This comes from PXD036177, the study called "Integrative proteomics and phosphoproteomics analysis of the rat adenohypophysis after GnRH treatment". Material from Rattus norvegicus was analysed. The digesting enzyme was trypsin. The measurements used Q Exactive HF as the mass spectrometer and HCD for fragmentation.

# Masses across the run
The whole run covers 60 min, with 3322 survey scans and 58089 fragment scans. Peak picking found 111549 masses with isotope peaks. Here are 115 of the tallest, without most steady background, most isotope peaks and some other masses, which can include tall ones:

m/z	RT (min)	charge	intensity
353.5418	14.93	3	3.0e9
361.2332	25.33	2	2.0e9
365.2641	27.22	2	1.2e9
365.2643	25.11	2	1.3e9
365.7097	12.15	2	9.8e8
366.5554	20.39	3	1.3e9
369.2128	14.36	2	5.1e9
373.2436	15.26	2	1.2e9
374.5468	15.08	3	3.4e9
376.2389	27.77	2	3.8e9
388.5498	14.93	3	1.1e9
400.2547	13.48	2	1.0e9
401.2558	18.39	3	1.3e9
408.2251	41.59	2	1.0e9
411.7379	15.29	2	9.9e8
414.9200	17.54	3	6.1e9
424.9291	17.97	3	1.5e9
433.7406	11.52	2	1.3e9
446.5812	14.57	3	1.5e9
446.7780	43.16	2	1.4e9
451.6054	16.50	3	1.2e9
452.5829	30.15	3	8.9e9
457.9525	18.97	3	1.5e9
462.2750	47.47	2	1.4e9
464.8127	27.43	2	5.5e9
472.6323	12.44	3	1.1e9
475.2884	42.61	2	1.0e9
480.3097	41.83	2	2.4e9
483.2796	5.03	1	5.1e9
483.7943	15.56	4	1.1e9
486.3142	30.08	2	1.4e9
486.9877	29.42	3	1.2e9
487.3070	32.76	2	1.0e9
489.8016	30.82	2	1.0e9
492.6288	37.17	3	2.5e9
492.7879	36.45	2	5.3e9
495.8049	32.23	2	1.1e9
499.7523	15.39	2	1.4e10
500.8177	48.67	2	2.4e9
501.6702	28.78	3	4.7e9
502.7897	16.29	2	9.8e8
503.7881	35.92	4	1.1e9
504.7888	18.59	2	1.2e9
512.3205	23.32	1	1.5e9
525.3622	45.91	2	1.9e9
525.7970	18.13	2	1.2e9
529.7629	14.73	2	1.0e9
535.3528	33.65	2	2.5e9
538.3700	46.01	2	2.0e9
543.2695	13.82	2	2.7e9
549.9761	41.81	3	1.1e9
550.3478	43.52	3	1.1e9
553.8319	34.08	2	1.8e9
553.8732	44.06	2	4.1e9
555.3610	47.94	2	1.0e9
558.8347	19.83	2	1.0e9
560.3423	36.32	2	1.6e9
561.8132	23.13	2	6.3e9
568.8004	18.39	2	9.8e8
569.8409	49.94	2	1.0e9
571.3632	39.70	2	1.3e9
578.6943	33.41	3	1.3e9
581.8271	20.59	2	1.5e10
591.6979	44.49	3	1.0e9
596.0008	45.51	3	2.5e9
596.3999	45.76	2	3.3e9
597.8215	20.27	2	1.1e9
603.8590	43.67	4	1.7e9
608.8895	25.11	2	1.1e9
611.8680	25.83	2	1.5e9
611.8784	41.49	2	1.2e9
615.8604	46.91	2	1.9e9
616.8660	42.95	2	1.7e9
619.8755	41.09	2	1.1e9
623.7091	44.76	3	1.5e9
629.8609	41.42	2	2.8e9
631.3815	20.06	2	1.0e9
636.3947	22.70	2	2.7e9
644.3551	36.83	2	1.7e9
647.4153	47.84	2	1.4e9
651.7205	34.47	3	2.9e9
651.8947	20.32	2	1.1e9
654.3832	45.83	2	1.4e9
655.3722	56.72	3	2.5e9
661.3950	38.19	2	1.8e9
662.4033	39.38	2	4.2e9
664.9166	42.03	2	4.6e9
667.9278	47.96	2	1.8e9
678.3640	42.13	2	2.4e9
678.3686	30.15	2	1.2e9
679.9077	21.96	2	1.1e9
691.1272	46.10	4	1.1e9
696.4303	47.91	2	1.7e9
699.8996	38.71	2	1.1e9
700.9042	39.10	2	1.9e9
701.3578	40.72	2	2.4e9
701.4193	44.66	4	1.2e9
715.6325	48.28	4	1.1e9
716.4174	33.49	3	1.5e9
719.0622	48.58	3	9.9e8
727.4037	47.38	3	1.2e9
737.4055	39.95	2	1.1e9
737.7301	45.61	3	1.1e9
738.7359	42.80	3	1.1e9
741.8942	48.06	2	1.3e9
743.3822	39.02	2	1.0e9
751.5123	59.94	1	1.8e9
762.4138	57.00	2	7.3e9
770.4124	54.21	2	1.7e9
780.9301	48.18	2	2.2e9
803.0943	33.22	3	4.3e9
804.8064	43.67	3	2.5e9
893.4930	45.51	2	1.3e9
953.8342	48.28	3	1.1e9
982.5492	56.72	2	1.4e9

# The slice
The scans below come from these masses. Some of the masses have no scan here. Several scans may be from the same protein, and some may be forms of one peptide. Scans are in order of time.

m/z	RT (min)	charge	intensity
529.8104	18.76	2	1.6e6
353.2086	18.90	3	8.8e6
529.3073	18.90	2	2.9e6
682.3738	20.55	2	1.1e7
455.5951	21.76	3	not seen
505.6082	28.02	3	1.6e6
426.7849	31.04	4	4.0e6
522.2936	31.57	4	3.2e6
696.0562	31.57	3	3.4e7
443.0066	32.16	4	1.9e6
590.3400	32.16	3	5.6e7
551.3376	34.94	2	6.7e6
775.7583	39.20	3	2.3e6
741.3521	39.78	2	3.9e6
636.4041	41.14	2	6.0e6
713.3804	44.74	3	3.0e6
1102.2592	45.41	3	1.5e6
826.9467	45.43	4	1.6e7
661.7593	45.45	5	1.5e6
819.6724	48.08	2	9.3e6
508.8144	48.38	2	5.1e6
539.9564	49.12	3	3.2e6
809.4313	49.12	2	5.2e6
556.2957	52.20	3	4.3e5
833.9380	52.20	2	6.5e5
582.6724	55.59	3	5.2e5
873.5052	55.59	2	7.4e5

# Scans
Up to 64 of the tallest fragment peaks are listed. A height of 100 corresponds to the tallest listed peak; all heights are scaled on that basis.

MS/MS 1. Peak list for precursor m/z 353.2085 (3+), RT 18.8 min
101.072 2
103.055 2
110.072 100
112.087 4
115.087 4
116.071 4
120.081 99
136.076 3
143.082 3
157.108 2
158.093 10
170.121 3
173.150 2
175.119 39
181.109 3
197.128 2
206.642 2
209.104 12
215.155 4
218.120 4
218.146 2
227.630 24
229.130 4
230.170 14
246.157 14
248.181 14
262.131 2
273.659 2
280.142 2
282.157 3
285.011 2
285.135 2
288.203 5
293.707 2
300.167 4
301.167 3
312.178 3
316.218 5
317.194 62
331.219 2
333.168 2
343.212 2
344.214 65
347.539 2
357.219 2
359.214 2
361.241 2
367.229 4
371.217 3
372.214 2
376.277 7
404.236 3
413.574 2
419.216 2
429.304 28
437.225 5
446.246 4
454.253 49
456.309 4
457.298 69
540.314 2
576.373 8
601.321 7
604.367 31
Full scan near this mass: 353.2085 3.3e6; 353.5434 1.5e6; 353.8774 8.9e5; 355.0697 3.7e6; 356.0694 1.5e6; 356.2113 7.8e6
Top hit: (tmt)-NIFHAAR
Est. probability: 99%
Source protein: Atlastin-1 (Atl1, Q6PST4)
Labelled peaks: imm(H) 110.072, imm(F) 120.081, b2 457.298, b1 344.214, y3 317.194, y4 454.253, y1 175.119, b3 604.367, a2 429.304, y4^2+ 227.630, y2 246.157, intact tag 230.170, HA internal 209.104, y1-NH3 158.093, a3 576.373, y5 601.321, y4-NH3 437.225, a1 316.218, y3-NH3 300.167, imm(R-NH3) 112.087, y2-NH3 229.130, AA-CO internal 115.087, HA-CO internal 181.109, AA internal 143.082, y5^2+ 301.167, b4^2+ 371.217, FH internal 285.135, HAA internal 280.142, y1-H2O 157.108

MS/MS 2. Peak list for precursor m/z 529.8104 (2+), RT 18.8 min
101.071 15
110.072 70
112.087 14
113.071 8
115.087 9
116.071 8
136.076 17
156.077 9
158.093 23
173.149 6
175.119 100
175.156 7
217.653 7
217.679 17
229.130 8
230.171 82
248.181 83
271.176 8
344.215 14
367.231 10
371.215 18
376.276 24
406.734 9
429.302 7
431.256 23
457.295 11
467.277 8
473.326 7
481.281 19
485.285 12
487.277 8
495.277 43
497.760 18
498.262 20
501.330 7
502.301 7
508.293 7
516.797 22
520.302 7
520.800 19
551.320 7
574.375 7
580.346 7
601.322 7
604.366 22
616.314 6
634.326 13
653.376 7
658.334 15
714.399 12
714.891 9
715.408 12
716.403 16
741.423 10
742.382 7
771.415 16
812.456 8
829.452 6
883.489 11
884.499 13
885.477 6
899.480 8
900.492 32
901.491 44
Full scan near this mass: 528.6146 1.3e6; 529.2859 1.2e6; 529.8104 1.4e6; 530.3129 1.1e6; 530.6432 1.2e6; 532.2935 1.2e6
Top hit: (tmt)-NIFHAAR picked at isotope +1
Est. probability: 98%
Source protein: Atlastin-1 (Atl1, Q6PST4)
Labelled peaks: y1 175.119, intact tag 230.171, imm(H) 110.072, y1-NH3 158.093, b3 604.366, precursor-NH3^2+ 520.800, b4^2+ 371.215, b1 344.215, imm(R-NH3) 112.087, b6 isotope 884.499, y6 isotope 715.408, y6 714.399, b2 457.295, b6 883.489, b4 741.423, b5^2+ 406.734, y2-NH3 229.130, b5 812.456, precursor-H2O^2+ 520.302, a2 429.302, y5 601.322

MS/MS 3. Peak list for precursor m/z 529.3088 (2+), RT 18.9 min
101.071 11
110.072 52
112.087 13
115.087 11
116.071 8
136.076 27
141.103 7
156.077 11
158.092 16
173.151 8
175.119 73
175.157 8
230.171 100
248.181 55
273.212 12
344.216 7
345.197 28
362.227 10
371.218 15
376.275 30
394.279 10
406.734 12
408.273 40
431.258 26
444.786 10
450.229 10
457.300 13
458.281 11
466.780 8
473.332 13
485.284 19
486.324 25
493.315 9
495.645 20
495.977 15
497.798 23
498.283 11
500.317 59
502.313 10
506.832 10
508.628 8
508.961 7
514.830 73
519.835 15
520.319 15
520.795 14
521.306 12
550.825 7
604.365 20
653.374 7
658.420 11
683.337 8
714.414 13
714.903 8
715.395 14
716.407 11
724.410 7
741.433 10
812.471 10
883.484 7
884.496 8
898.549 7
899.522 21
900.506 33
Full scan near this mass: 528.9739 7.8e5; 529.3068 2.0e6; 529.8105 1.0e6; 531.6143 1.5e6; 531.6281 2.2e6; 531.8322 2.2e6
Same neutral mass as scan 1, in a different charge state and at about the same time. Recurring here: scan 1's b1, b2, b3, b4^2+ and y1.
Top hit: (tmt)-NIFHAAR
Est. probability: 99%
Source protein: Atlastin-1 (Atl1, Q6PST4)
Labelled peaks: intact tag 230.171, y1 175.119, imm(H) 110.072, b3 604.365, y1-NH3 158.092, b4^2+ 371.218, precursor-NH3^2+ 520.795, b2 457.300, imm(R-NH3) 112.087, y6 714.414, b5^2+ 406.734, b4 741.433, b5 812.471, b6 883.484, b4-NH3 724.410, b1 344.216

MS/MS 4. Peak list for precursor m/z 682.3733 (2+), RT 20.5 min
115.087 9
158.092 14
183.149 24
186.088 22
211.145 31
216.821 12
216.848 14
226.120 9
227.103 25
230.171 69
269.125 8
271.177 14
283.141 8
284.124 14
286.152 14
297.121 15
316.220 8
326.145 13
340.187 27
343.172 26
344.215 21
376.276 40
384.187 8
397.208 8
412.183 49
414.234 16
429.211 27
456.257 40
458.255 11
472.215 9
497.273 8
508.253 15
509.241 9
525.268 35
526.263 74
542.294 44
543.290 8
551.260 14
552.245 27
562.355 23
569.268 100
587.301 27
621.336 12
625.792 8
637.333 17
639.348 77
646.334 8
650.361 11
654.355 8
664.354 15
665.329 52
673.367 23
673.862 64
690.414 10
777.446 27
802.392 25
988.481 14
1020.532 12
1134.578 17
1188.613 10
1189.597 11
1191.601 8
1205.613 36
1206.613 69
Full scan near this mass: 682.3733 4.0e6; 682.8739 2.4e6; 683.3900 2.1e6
Top hit: (tmt)-NNESQWK(tmt)
Est. probability: 99%
Source protein: Ubiquitin conjugation factor E4 (Ube4b, A0A8I6GAW9)
Labelled peaks: intact tag 230.171, precursor-NH3^2+ 673.862, y1 376.276, b3 587.301, y4 777.446, b5 802.392, y2 562.355, precursor-H2O^2+ 673.367, b1 344.215, b6 988.481, y6 1020.532, b2 458.255, y3 690.414, a1 316.220

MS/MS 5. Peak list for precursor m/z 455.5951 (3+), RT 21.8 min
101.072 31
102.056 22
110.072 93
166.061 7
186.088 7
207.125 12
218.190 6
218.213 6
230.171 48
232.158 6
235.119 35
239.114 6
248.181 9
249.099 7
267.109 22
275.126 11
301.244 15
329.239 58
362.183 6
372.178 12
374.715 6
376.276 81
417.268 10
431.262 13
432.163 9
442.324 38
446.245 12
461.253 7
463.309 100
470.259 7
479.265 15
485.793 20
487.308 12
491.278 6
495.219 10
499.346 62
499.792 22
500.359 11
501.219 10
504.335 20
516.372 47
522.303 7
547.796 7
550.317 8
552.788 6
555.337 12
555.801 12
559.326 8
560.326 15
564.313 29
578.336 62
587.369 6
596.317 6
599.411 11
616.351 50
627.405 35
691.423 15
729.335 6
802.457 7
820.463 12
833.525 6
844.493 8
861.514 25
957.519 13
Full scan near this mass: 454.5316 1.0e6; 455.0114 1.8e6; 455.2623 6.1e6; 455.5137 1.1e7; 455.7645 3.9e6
Top hit: no peptide assigned

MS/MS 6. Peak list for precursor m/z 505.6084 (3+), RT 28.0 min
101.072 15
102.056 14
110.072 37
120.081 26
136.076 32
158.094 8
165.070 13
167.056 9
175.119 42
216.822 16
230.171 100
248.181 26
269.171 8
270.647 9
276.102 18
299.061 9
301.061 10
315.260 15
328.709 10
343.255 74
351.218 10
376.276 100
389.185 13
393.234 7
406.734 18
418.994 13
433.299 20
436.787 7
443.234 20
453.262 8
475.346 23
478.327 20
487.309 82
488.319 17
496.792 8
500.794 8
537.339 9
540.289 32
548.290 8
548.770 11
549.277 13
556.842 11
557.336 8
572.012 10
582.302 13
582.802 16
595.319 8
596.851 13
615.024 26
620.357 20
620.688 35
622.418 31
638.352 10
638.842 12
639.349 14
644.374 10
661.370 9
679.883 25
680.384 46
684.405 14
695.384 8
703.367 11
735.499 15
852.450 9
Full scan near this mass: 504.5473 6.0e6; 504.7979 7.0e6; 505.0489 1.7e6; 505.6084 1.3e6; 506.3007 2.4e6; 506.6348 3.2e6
Top hit: (tmt)-LHGFQYPPGNR
Est. probability: 99%
Source protein: RNA-binding protein 45 (Rbm45, Q8CFD1)
Labelled peaks: intact tag 230.171, b1 343.255, y1 175.119, imm(H) 110.072, y5 540.289, imm(Y) 136.076, imm(F) 120.081, y4 443.234, b5^2+ 406.734, a1 315.260, imm(Q) 101.072, b4 684.405, QYP internal 389.185, b3 537.339, y5^2+ 270.647, y1-NH3 158.094, b3^2+ 269.171

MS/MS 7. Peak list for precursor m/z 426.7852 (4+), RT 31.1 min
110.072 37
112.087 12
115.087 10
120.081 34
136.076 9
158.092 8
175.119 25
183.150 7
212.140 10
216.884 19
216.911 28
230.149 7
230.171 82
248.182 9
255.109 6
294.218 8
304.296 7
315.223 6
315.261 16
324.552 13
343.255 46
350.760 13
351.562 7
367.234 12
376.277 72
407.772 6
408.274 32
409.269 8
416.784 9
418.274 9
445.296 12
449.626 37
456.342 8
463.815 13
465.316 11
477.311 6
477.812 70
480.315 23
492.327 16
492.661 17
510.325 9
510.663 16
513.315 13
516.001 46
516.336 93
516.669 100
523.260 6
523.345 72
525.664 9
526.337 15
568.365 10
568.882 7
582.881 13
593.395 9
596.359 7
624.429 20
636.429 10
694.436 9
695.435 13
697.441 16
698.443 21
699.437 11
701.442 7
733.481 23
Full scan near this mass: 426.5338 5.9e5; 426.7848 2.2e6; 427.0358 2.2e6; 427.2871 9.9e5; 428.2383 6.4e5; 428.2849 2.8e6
Top hit: (tmt)-K(tmt)IDRPLFK(tmt)
Est. probability: 99%
Source protein: tRNA 4-demethylwyosine synthase (AdoMet-dependent) (Tyw1, A0ABZ3NNP0)
Labelled peaks: intact tag 230.171, y2 523.345, y1 376.277, b4-NH3^2+ 477.812, imm(F) 120.081, b3^2+ 408.274, y4 733.481, b5-NH3^2+ 526.337, b4^3+ 324.552, b6-NH3^2+ 582.881, b2^2+ 350.760, y5^2+ 445.296, imm(R-NH3) 112.087, y3 636.429, b1^2+ 294.218

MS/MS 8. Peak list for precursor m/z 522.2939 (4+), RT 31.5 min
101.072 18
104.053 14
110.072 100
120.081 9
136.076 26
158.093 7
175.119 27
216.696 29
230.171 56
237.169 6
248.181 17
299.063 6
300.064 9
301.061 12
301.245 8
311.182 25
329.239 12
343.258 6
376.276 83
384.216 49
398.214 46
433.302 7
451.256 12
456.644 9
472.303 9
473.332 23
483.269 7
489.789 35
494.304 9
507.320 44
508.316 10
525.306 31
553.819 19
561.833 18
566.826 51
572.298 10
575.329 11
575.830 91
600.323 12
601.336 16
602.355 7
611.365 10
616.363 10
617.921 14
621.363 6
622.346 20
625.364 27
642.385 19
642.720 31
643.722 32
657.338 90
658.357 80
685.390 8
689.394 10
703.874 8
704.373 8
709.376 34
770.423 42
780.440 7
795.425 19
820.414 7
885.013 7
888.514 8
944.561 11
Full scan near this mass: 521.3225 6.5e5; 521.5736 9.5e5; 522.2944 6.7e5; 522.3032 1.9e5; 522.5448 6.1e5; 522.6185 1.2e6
Top hit: (tmt)-K(tmt)FEDATVQSDMK(tmt)
Est. probability: 99%
Source protein: Heat shock-related 70 kDa protein 2 (Hspa2, P14659)
Labelled peaks: b6^2+ 575.830, y1 376.276, intact tag 230.171, b6-H2O^2+ 566.826, y2 507.320, b4^2+ 489.789, y4 709.376, b5^2+ 525.306, b7^2+ 625.364, y3 622.346, imm(Q) 101.072, imm(M) 104.053, b7-H2O^2+ 616.363, b8^2+ 689.394, imm(F) 120.081, y5-NH3 820.414

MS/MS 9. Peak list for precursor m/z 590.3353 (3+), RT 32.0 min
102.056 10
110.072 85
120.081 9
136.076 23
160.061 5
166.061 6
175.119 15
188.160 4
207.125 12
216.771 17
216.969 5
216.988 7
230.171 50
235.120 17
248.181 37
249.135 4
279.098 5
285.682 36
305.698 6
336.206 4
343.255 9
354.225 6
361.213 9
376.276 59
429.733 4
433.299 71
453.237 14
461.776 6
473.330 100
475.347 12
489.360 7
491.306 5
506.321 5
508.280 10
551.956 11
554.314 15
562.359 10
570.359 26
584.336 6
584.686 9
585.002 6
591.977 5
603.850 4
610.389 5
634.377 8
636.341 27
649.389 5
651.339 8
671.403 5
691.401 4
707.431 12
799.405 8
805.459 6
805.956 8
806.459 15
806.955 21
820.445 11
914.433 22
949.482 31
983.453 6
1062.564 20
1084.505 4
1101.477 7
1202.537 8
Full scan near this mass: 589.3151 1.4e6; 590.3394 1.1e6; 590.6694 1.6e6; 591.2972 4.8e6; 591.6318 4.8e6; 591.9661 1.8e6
Top hit: (tmt)-IYQGEELPHPK(tmt)
Est. probability: 90%
Source protein: Atlastin-1 (Atl1, Q6PST4)
Labelled peaks: y2 473.330, imm(H) 110.072, y1 376.276, intact tag 230.171, b6 949.482, imm(Y) 136.076, b7 1062.564, b5 820.445, imm(E) 102.056, b1 343.255, b3 634.377, y4^2+ 354.225, y3^2+ 305.698, precursor-H2O^3+ 584.336, y3 610.389, b2 506.321, b4 691.401

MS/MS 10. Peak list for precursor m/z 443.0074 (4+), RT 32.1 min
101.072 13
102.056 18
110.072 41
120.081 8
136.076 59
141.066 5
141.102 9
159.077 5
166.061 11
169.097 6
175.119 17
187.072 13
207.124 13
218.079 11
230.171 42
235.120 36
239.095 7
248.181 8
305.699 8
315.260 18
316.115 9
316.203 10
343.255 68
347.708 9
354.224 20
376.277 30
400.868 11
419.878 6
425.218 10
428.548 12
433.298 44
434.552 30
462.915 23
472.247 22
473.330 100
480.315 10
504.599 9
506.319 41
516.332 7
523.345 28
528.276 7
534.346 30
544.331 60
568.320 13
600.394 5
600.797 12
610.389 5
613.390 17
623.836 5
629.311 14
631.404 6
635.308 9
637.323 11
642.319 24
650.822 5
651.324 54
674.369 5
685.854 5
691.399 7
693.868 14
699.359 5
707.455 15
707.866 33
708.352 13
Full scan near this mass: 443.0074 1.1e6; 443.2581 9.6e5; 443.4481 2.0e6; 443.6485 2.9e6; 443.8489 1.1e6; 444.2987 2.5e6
The same neutral mass as scan 9, in a different charge state and at about the same time. Shared peaks include scan 9's b1, b2, b4, y1, y2, y3, y3^2+ and y4^2+.
Top hit: (tmt)-IYQGEELPHPK(tmt)
Est. probability: 99%
Source protein: Atlastin-1 (Atl1, Q6PST4)
Labelled peaks: y2 473.330, b1 343.255, imm(Y) 136.076, intact tag 230.171, imm(H) 110.072, b2 506.319, y1 376.277, y4^2+ 354.224, imm(E) 102.056, a1 315.260, y8^2+ 568.320, imm(Q) 101.072, GEE internal 316.115, y3^2+ 305.699, b4 691.399, y3 610.389, b4-NH3 674.369, y9-NH3^2+ 623.836

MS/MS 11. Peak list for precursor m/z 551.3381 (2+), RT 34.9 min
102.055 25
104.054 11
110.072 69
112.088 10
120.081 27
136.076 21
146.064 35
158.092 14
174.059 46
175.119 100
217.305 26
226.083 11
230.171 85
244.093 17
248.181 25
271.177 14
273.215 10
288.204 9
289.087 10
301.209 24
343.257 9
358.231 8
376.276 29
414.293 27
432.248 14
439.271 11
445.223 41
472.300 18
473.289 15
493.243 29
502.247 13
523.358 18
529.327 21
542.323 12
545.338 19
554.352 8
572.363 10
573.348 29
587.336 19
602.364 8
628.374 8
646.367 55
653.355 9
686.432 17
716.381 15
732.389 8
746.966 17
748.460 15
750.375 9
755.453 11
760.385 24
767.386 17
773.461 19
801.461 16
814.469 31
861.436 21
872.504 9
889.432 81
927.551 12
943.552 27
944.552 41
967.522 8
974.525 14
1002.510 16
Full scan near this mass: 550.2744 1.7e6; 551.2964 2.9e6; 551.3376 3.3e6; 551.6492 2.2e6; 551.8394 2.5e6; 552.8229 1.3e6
Top hit: (tmt)-AMITPALR
Est. probability: 99%
Source protein: tRNA 4-demethylwyosine synthase (AdoMet-dependent) (Tyw1, A0ABZ3NNP0)
Labelled peaks: y1 175.119, intact tag 230.171, b6 814.469, b1 301.209, b3 545.338, y7 801.461, y1-NH3 158.092, b2 432.248, y2-NH3 271.177, precursor-H2O^2+ 542.323, b7 927.551, y4-NH3 439.271, imm(M) 104.054, a1 273.215, imm(R-NH3) 112.088, y2 288.204, b4-H2O 628.374

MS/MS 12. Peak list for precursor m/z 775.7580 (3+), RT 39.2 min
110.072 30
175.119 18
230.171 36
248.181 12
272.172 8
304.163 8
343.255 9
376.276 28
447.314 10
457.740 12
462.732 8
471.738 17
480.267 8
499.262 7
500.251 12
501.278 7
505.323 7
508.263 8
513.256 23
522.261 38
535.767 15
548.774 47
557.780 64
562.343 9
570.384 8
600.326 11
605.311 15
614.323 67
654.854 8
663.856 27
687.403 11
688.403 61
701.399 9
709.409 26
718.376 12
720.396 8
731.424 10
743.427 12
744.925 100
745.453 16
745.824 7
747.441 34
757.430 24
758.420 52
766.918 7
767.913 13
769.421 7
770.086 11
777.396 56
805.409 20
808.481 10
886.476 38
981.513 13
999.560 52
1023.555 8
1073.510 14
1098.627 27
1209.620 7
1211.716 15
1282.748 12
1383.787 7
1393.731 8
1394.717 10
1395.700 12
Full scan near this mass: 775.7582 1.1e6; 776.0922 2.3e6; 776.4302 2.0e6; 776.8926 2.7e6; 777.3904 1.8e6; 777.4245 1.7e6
Top hit: (tmt)-SQC(cam)ISHTALVLQGSLTQPR
Est. probability: 99%
Source protein: Ubiquitin conjugation factor E4 (Ube4b, A0A8I6GAW9)
Labelled peaks: b9^2+ 614.323, b8^2+ 557.780, y9 999.560, y7 758.420, b8-H2O^2+ 548.774, b7^2+ 522.261, y8 886.476, intact tag 230.171, imm(H) 110.072, b10^2+ 663.856, y10 1098.627, b7-H2O^2+ 513.256, b5 805.409, y1 175.119, b6^2+ 471.738, b9-H2O^2+ 605.311, y11 1211.716, b4 718.376, y12 1282.748, precursor-NH3^3+ 770.086, y6 701.399, b6-H2O^2+ 462.732, b11^2+ 720.396, y2 272.172, b10-H2O^2+ 654.854, b9-H2O 1209.620, y13 1383.787, y4 501.278

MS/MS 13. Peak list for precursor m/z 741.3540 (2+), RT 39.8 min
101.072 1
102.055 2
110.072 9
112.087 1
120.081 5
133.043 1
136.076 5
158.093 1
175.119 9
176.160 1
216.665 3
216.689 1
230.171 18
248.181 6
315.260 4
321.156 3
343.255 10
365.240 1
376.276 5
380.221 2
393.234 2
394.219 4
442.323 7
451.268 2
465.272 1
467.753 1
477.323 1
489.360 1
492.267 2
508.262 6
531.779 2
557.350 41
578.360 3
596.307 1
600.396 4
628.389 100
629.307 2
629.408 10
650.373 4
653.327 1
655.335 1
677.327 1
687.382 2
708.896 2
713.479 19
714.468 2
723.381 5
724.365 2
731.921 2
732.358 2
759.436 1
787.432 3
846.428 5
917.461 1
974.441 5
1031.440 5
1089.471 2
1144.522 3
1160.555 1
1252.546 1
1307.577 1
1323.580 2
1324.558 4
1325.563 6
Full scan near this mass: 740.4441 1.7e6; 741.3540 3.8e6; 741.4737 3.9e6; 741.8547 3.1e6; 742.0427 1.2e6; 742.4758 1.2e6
Top hit: (tmt)-YDFSC(cam)ELYR
Est. probability: 90%
Source protein: RING-type E3 ubiquitin transferase (Birc3, A0A0G2JTI9)
Labelled peaks: intact tag 230.171, y1 175.119, b2 508.262, imm(F) 120.081, b6 1031.440, y7 974.441, imm(Y) 136.076, b7 1144.522, y2-NH3 321.156, y3 451.268, y8 1089.471, b1 393.234, imm(E) 102.055, imm(R-NH3) 112.087, y1-NH3 158.093, a1 365.240, b3 655.335, b8 1307.577, imm(C(cam)) 133.043

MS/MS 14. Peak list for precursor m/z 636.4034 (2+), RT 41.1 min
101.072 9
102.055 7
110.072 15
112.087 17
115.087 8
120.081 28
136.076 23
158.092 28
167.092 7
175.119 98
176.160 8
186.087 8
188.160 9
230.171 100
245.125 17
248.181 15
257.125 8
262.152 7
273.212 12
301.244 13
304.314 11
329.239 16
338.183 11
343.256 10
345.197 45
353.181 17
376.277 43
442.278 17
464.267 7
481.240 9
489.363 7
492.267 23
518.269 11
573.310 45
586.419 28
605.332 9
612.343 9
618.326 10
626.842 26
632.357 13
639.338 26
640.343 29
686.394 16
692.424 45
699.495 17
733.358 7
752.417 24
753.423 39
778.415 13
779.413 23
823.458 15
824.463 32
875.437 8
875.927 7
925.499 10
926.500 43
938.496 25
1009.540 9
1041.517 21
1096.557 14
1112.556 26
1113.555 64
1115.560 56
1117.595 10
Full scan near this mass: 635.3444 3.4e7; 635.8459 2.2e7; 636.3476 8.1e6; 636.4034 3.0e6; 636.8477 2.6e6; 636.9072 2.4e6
Top hit: (tmt)-VEDLPLK(tmt)
Est. probability: 90%
Source protein: Pericentriolar material 1 (Pcm1, A0A8I5ZUW5)
Labelled peaks: intact tag 230.171, b3 573.310, y1 376.277, y3 586.419, y4 699.495, b1 329.239, b4 686.394, a1 301.244, imm(E) 102.055, y2 489.363

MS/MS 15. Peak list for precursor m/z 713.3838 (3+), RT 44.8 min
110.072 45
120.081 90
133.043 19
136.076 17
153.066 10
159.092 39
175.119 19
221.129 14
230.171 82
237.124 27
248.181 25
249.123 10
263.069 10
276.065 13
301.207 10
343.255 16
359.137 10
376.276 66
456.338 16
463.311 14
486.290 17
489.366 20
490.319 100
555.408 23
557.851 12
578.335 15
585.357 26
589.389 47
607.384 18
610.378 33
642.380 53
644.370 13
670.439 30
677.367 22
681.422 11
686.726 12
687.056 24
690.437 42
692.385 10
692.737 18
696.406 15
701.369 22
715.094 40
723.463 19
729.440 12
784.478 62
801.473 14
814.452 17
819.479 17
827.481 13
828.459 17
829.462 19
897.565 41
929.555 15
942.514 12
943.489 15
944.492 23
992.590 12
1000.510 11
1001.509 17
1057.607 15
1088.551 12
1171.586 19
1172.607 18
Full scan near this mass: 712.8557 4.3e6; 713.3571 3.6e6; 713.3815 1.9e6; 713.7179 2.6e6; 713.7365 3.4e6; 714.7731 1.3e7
Top hit: (tmt)-ILVDNLC(cam)DM(ox)ETVNK(tmt)
Est. probability: 99%
Source protein: Protein phosphatase 1 regulatory subunit 12A (Ppp1r12a, Q10728)
Labelled peaks: y2 490.319, intact tag 230.171, y1 376.276, b5 784.478, y3 589.389, y4 690.437, b6 897.565, b4 670.439, b3 555.408, imm(C(cam)) 133.043, y5 819.479, b1 343.255, b2 456.338, y5-H2O 801.473

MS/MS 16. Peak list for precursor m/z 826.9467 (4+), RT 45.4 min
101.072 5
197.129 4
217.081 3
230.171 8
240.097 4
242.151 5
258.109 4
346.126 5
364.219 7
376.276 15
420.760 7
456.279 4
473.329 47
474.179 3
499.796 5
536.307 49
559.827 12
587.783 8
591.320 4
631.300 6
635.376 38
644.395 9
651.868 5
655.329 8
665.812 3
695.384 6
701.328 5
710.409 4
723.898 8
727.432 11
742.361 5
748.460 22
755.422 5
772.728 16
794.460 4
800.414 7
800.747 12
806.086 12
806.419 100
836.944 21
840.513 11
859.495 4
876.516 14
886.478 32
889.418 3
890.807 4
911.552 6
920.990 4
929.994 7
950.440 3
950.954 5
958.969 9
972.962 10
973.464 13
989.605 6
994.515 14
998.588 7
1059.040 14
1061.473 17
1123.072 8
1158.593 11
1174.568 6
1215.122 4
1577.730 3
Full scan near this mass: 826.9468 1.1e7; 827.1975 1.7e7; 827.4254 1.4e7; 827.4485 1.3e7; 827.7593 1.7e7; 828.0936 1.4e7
Top hit: (tmt)-SLSDK(tmt)EPSSGPEVSEEQALQLVC(cam)K(tmt)
Est. probability: 99%
Source protein: Ubiquitin conjugation factor E4 (Ube4b, A0A8I6GAW9)
Labelled peaks: y2 536.307, y3 635.376, b13^2+ 886.478, y4 748.460, b12^2+ 836.944, y1 376.276, b16^2+ 1059.040, b15^2+ 994.515, y5 876.516, b6^2+ 559.827, b18^2+ 1158.593, b10^2+ 723.898, b17^2+ 1123.072, intact tag 230.171, b14^2+ 929.994, b5 989.605, b9^2+ 695.384, LQ internal 242.151, imm(Q) 101.072, b8^2+ 651.868, SEE internal 346.126, EQ internal 258.109, y5-NH3 859.495, b14-H2O^2+ 920.990, EQ-H2O internal 240.097, b19^2+ 1215.122, SE internal 217.081

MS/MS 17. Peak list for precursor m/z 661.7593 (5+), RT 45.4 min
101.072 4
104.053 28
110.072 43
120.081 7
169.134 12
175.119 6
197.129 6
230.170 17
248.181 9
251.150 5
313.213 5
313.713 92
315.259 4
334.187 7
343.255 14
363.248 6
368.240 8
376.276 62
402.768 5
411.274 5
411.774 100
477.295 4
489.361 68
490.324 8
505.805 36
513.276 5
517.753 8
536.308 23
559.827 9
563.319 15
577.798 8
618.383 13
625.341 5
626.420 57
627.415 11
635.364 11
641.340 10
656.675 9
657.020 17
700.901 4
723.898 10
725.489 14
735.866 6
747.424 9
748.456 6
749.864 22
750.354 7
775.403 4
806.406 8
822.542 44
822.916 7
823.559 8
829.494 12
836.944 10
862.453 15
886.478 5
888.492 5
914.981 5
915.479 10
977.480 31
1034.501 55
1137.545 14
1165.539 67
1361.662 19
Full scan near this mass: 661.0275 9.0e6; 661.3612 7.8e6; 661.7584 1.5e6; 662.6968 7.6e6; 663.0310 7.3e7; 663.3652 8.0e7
Same neutral mass as scan 16, in a different charge state and at about the same time. Recurring here: that scan's b6^2+, b10^2+, b12^2+, b13^2+, y1, y2 and y4.
Top hit: (tmt)-SLSDK(tmt)EPSSGPEVSEEQALQLVC(cam)K(tmt)
Est. probability: 90%
Source protein: Ubiquitin conjugation factor E4 (Ube4b, A0A8I6GAW9)
Labelled peaks: y1 376.276, y2 536.308, intact tag 230.170, b12^2+ 836.944, b10^2+ 723.898, b6^2+ 559.827, y4 748.456, b13^2+ 886.478, imm(Q) 101.072

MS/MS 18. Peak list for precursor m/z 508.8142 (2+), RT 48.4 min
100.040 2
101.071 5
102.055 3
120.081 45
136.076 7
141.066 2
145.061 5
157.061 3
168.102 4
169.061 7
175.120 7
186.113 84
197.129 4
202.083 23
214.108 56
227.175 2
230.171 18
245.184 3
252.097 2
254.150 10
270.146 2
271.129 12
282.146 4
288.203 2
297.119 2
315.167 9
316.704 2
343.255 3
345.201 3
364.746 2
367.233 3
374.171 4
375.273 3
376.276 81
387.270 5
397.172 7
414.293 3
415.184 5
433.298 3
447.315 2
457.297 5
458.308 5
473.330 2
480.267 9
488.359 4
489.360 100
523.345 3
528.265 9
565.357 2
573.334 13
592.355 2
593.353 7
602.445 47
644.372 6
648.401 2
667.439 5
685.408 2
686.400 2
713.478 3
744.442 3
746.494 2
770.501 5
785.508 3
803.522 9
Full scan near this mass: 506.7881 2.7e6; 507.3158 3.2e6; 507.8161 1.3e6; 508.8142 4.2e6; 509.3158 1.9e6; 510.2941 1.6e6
Top hit: (ac)-SGVELLK(tmt)
Est. probability: 85%
Source protein: Adenylate cyclase type 10 (Adcy10, Q9Z286) (or a close relative)
Labelled peaks: y2 489.360, y1 376.276, y3 602.445, intact tag 230.171, b5 528.265, b2-H2O 169.061, b4-H2O 397.172, b4 415.184, y4-H2O 713.478, a1 102.055

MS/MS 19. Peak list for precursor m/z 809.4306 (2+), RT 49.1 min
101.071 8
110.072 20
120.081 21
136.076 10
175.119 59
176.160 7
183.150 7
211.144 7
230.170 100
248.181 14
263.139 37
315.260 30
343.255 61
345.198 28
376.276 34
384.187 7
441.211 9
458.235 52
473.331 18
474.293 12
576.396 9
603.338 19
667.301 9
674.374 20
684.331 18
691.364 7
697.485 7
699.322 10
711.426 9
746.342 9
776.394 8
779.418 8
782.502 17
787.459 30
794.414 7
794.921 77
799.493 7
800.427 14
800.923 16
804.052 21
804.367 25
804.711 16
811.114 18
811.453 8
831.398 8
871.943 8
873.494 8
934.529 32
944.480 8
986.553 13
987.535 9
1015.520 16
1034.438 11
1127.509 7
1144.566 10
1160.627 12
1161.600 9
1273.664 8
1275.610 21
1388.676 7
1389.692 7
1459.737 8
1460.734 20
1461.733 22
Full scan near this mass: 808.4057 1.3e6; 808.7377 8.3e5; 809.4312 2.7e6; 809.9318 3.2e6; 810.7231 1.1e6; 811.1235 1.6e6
Top hit: (tmt)-LMEALFPEGPER
Est. probability: 99%
Source protein: Rho guanine nucleotide exchange factor 2 (Arhgef2, Q5FVC2)
Labelled peaks: intact tag 230.170, b1 343.255, y1 175.119, y4 458.235, b6 934.529, b5 787.459, a1 315.260, y11 1275.610, imm(F) 120.081, b4 674.374, b3 603.338, y6 684.331, y9 1015.520, precursor-NH3^2+ 800.923, precursor-H2O^2+ 800.427, b2 474.293, b8 1160.627, y10 1144.566, y6-NH3 667.301, y4-NH3 441.211, y7 831.398, y8 944.480, y3-NH3 384.187

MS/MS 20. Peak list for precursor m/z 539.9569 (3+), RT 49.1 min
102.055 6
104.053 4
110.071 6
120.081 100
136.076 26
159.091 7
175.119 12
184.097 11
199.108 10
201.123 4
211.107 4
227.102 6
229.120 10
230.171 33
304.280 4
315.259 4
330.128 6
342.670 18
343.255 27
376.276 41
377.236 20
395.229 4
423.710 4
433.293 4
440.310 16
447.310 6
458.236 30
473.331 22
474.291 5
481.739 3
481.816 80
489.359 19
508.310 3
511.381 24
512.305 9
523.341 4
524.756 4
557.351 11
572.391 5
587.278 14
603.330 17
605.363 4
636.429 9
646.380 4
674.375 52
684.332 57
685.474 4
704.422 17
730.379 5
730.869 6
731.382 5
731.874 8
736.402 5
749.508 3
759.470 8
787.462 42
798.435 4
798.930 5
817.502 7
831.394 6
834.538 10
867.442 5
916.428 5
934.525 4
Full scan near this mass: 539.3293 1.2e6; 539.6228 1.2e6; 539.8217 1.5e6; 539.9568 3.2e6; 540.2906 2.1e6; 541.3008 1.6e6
Same neutral mass as scan 19, in a different charge state and at about the same time. Recurring here: scan 19's b3, b4, b5, b6, y1, y4, y6 and y7.
Top hit: (tmt)-LMEALFPEGPER
Est. probability: 99%
Source protein: Rho guanine nucleotide exchange factor 2 (Arhgef2, Q5FVC2)
Labelled peaks: imm(F) 120.081, y6 684.332, b4 674.375, b5 787.462, intact tag 230.171, y4 458.236, b1 343.255, y6^2+ 342.670, b3 603.330, y5 587.278, y1 175.119, PE-CO internal 199.108, y7 831.394, imm(E) 102.055, PE internal 227.102, b2 474.291, imm(M) 104.053, a1 315.259, a4 646.380, b6 934.525

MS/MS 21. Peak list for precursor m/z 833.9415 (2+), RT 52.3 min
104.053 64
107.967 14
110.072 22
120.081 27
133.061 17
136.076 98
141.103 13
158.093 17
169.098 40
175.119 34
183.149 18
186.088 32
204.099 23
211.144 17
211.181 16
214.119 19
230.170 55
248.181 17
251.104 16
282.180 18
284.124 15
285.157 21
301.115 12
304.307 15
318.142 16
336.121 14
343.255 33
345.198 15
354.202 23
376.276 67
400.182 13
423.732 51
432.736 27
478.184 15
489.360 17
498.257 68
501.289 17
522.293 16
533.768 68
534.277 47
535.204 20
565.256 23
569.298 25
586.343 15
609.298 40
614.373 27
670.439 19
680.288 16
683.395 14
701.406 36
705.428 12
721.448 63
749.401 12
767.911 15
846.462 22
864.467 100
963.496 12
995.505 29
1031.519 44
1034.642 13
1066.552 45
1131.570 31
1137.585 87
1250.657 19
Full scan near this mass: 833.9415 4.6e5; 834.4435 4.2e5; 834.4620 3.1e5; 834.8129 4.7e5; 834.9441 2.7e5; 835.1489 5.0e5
Top hit: (tmt)-EAALSYMAAIVNAN
Est. probability: 99%
Source protein: Ubiquitin conjugation factor E4 (Ube4b, A0A8I6GAW9)
Labelled peaks: b6 864.467, imm(Y) 136.076, b9 1137.585, imm(M) 104.053, intact tag 230.170, b8 1066.552, b5 701.406, y2-H2O 186.088, b7 995.505, b4 614.373, y2 204.099, b6-H2O 846.462, VNA internal 285.157, b10 1250.657, b3 501.289, y1 133.061, y3 318.142, b5-H2O 683.395, y4-NH3 400.182, y3-NH3 301.115

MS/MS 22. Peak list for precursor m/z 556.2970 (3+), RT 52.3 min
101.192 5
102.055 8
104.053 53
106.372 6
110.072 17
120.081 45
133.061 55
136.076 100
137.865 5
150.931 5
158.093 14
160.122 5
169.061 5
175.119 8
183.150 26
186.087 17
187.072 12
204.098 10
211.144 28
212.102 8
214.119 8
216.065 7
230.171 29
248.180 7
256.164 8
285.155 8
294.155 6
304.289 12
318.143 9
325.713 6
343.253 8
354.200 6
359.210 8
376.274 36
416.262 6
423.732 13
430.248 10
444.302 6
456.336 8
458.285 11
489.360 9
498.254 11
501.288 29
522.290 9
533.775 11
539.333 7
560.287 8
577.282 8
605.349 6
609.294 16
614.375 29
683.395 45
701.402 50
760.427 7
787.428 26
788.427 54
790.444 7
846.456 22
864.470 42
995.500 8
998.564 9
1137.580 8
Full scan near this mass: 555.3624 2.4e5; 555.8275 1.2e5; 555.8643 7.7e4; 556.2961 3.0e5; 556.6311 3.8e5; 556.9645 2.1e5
The same neutral mass as scan 21, at another charge and at about the same time. Shared peaks include scan 21's b4, b5, b6, b7, b9, y1, y2 and y3.
Top hit: (tmt)-EAALSYMAAIVNAN
Est. probability: 99%
Source protein: Ubiquitin conjugation factor E4 (Ube4b, A0A8I6GAW9)
Labelled peaks: imm(Y) 136.076, y1 133.061, imm(M) 104.053, b5 701.402, b5-H2O 683.395, b6 864.470, intact tag 230.171, b4 614.375, b3 501.288, b6-H2O 846.456, y2-H2O 186.087, y2-NH3 187.072, y2 204.098, b2 430.248, y3 318.143, VNA internal 285.155, AAL internal 256.164, VN internal 214.119, b7 995.500, b1 359.210, b9 1137.580, imm(E) 102.055

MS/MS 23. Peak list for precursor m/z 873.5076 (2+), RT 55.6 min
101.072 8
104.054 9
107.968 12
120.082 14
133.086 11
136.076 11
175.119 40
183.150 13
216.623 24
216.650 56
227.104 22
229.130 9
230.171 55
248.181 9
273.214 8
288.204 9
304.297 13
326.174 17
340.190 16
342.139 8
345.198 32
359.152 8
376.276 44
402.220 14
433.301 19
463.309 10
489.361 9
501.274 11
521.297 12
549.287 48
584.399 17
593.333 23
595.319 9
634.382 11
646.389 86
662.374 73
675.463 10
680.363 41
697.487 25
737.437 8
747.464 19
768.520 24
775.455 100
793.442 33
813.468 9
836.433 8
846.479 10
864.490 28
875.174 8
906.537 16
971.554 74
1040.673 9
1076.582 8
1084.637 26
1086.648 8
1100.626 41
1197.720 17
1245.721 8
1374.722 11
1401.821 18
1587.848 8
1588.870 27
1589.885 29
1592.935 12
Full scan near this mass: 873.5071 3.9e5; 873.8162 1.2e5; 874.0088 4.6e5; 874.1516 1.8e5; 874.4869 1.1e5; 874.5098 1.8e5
Top hit: (tmt)-DGFLLPIDLSSLAR
Est. probability: 99%
Source protein: MIF4G domain-containing protein (Mif4gd, Q6AXU7)
Labelled peaks: b5 775.455, y6 646.389, y9 971.554, b4 662.374, intact tag 230.171, b3 549.287, b8 1100.626, y1 175.119, b1 345.198, y10 1084.637, a5 747.464, y13 1401.821, PID internal 326.174, y11 1197.720, imm(F) 120.082, b2 402.220, a3 521.297, a4 634.382, y2-NH3 229.130

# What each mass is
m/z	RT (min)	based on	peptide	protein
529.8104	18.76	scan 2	(tmt)-NIFHAAR picked at isotope +1	Atl1
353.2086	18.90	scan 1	(tmt)-NIFHAAR	Atl1
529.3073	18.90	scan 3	(tmt)-NIFHAAR	Atl1
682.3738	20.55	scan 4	(tmt)-NNESQWK(tmt)	Ube4b
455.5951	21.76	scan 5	unlabelled	-
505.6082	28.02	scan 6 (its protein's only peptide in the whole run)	(tmt)-LHGFQYPPGNR	Rbm45 (rests on one peptide)
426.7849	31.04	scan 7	(tmt)-K(tmt)IDRPLFK(tmt)	Tyw1
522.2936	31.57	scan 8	(tmt)-K(tmt)FEDATVQSDMK(tmt)	Hspa2
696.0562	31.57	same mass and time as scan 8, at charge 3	(tmt)-K(tmt)FEDATVQSDMK(tmt)	Hspa2
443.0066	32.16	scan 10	(tmt)-IYQGEELPHPK(tmt)	Atl1
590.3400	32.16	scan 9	(tmt)-IYQGEELPHPK(tmt)	Atl1
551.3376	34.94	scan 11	(tmt)-AMITPALR	Tyw1
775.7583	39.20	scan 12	(tmt)-SQC(cam)ISHTALVLQGSLTQPR	Ube4b
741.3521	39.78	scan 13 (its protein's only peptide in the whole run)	(tmt)-YDFSC(cam)ELYR	Birc3 (rests on one peptide)
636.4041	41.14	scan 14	(tmt)-VEDLPLK(tmt)	Pcm1
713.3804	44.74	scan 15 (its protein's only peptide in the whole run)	(tmt)-ILVDNLC(cam)DM(ox)ETVNK(tmt)	Ppp1r12a (rests on one peptide)
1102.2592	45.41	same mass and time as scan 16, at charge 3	(tmt)-SLSDK(tmt)EPSSGPEVSEEQALQLVC(cam)K(tmt)	Ube4b
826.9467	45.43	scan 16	(tmt)-SLSDK(tmt)EPSSGPEVSEEQALQLVC(cam)K(tmt)	Ube4b
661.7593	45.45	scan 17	(tmt)-SLSDK(tmt)EPSSGPEVSEEQALQLVC(cam)K(tmt)	Ube4b
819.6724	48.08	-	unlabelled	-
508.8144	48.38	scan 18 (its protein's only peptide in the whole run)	(ac)-SGVELLK(tmt)	Adcy10 (or a close relative) (rests on one peptide)
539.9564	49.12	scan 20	(tmt)-LMEALFPEGPER	Arhgef2
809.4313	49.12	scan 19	(tmt)-LMEALFPEGPER	Arhgef2
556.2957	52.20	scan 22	(tmt)-EAALSYMAAIVNAN	Ube4b
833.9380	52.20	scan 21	(tmt)-EAALSYMAAIVNAN	Ube4b
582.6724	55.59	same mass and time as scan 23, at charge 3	(tmt)-DGFLLPIDLSSLAR	Mif4gd
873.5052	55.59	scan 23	(tmt)-DGFLLPIDLSSLAR	Mif4gd

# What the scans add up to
- Scans 1, 2, 3, 9 and 10: 2 peptides of Atlastin-1 (Atl1, Q6PST4). These scans cover residues 335-345 and 440-446 of its 558 residues.
- Scans 4, 12, 16, 17, 21 and 22: 4 peptides of Ubiquitin conjugation factor E4 (Ube4b, A0A8I6GAW9). These scans cover residues 141-164, 548-566, 741-754 and 881-887 of its 1388 residues.
- Scans 7 and 11: 2 peptides of tRNA 4-demethylwyosine synthase (AdoMet-dependent) (Tyw1, A0ABZ3NNP0). These scans cover residues 454-461 and 643-650 of its 832 residues.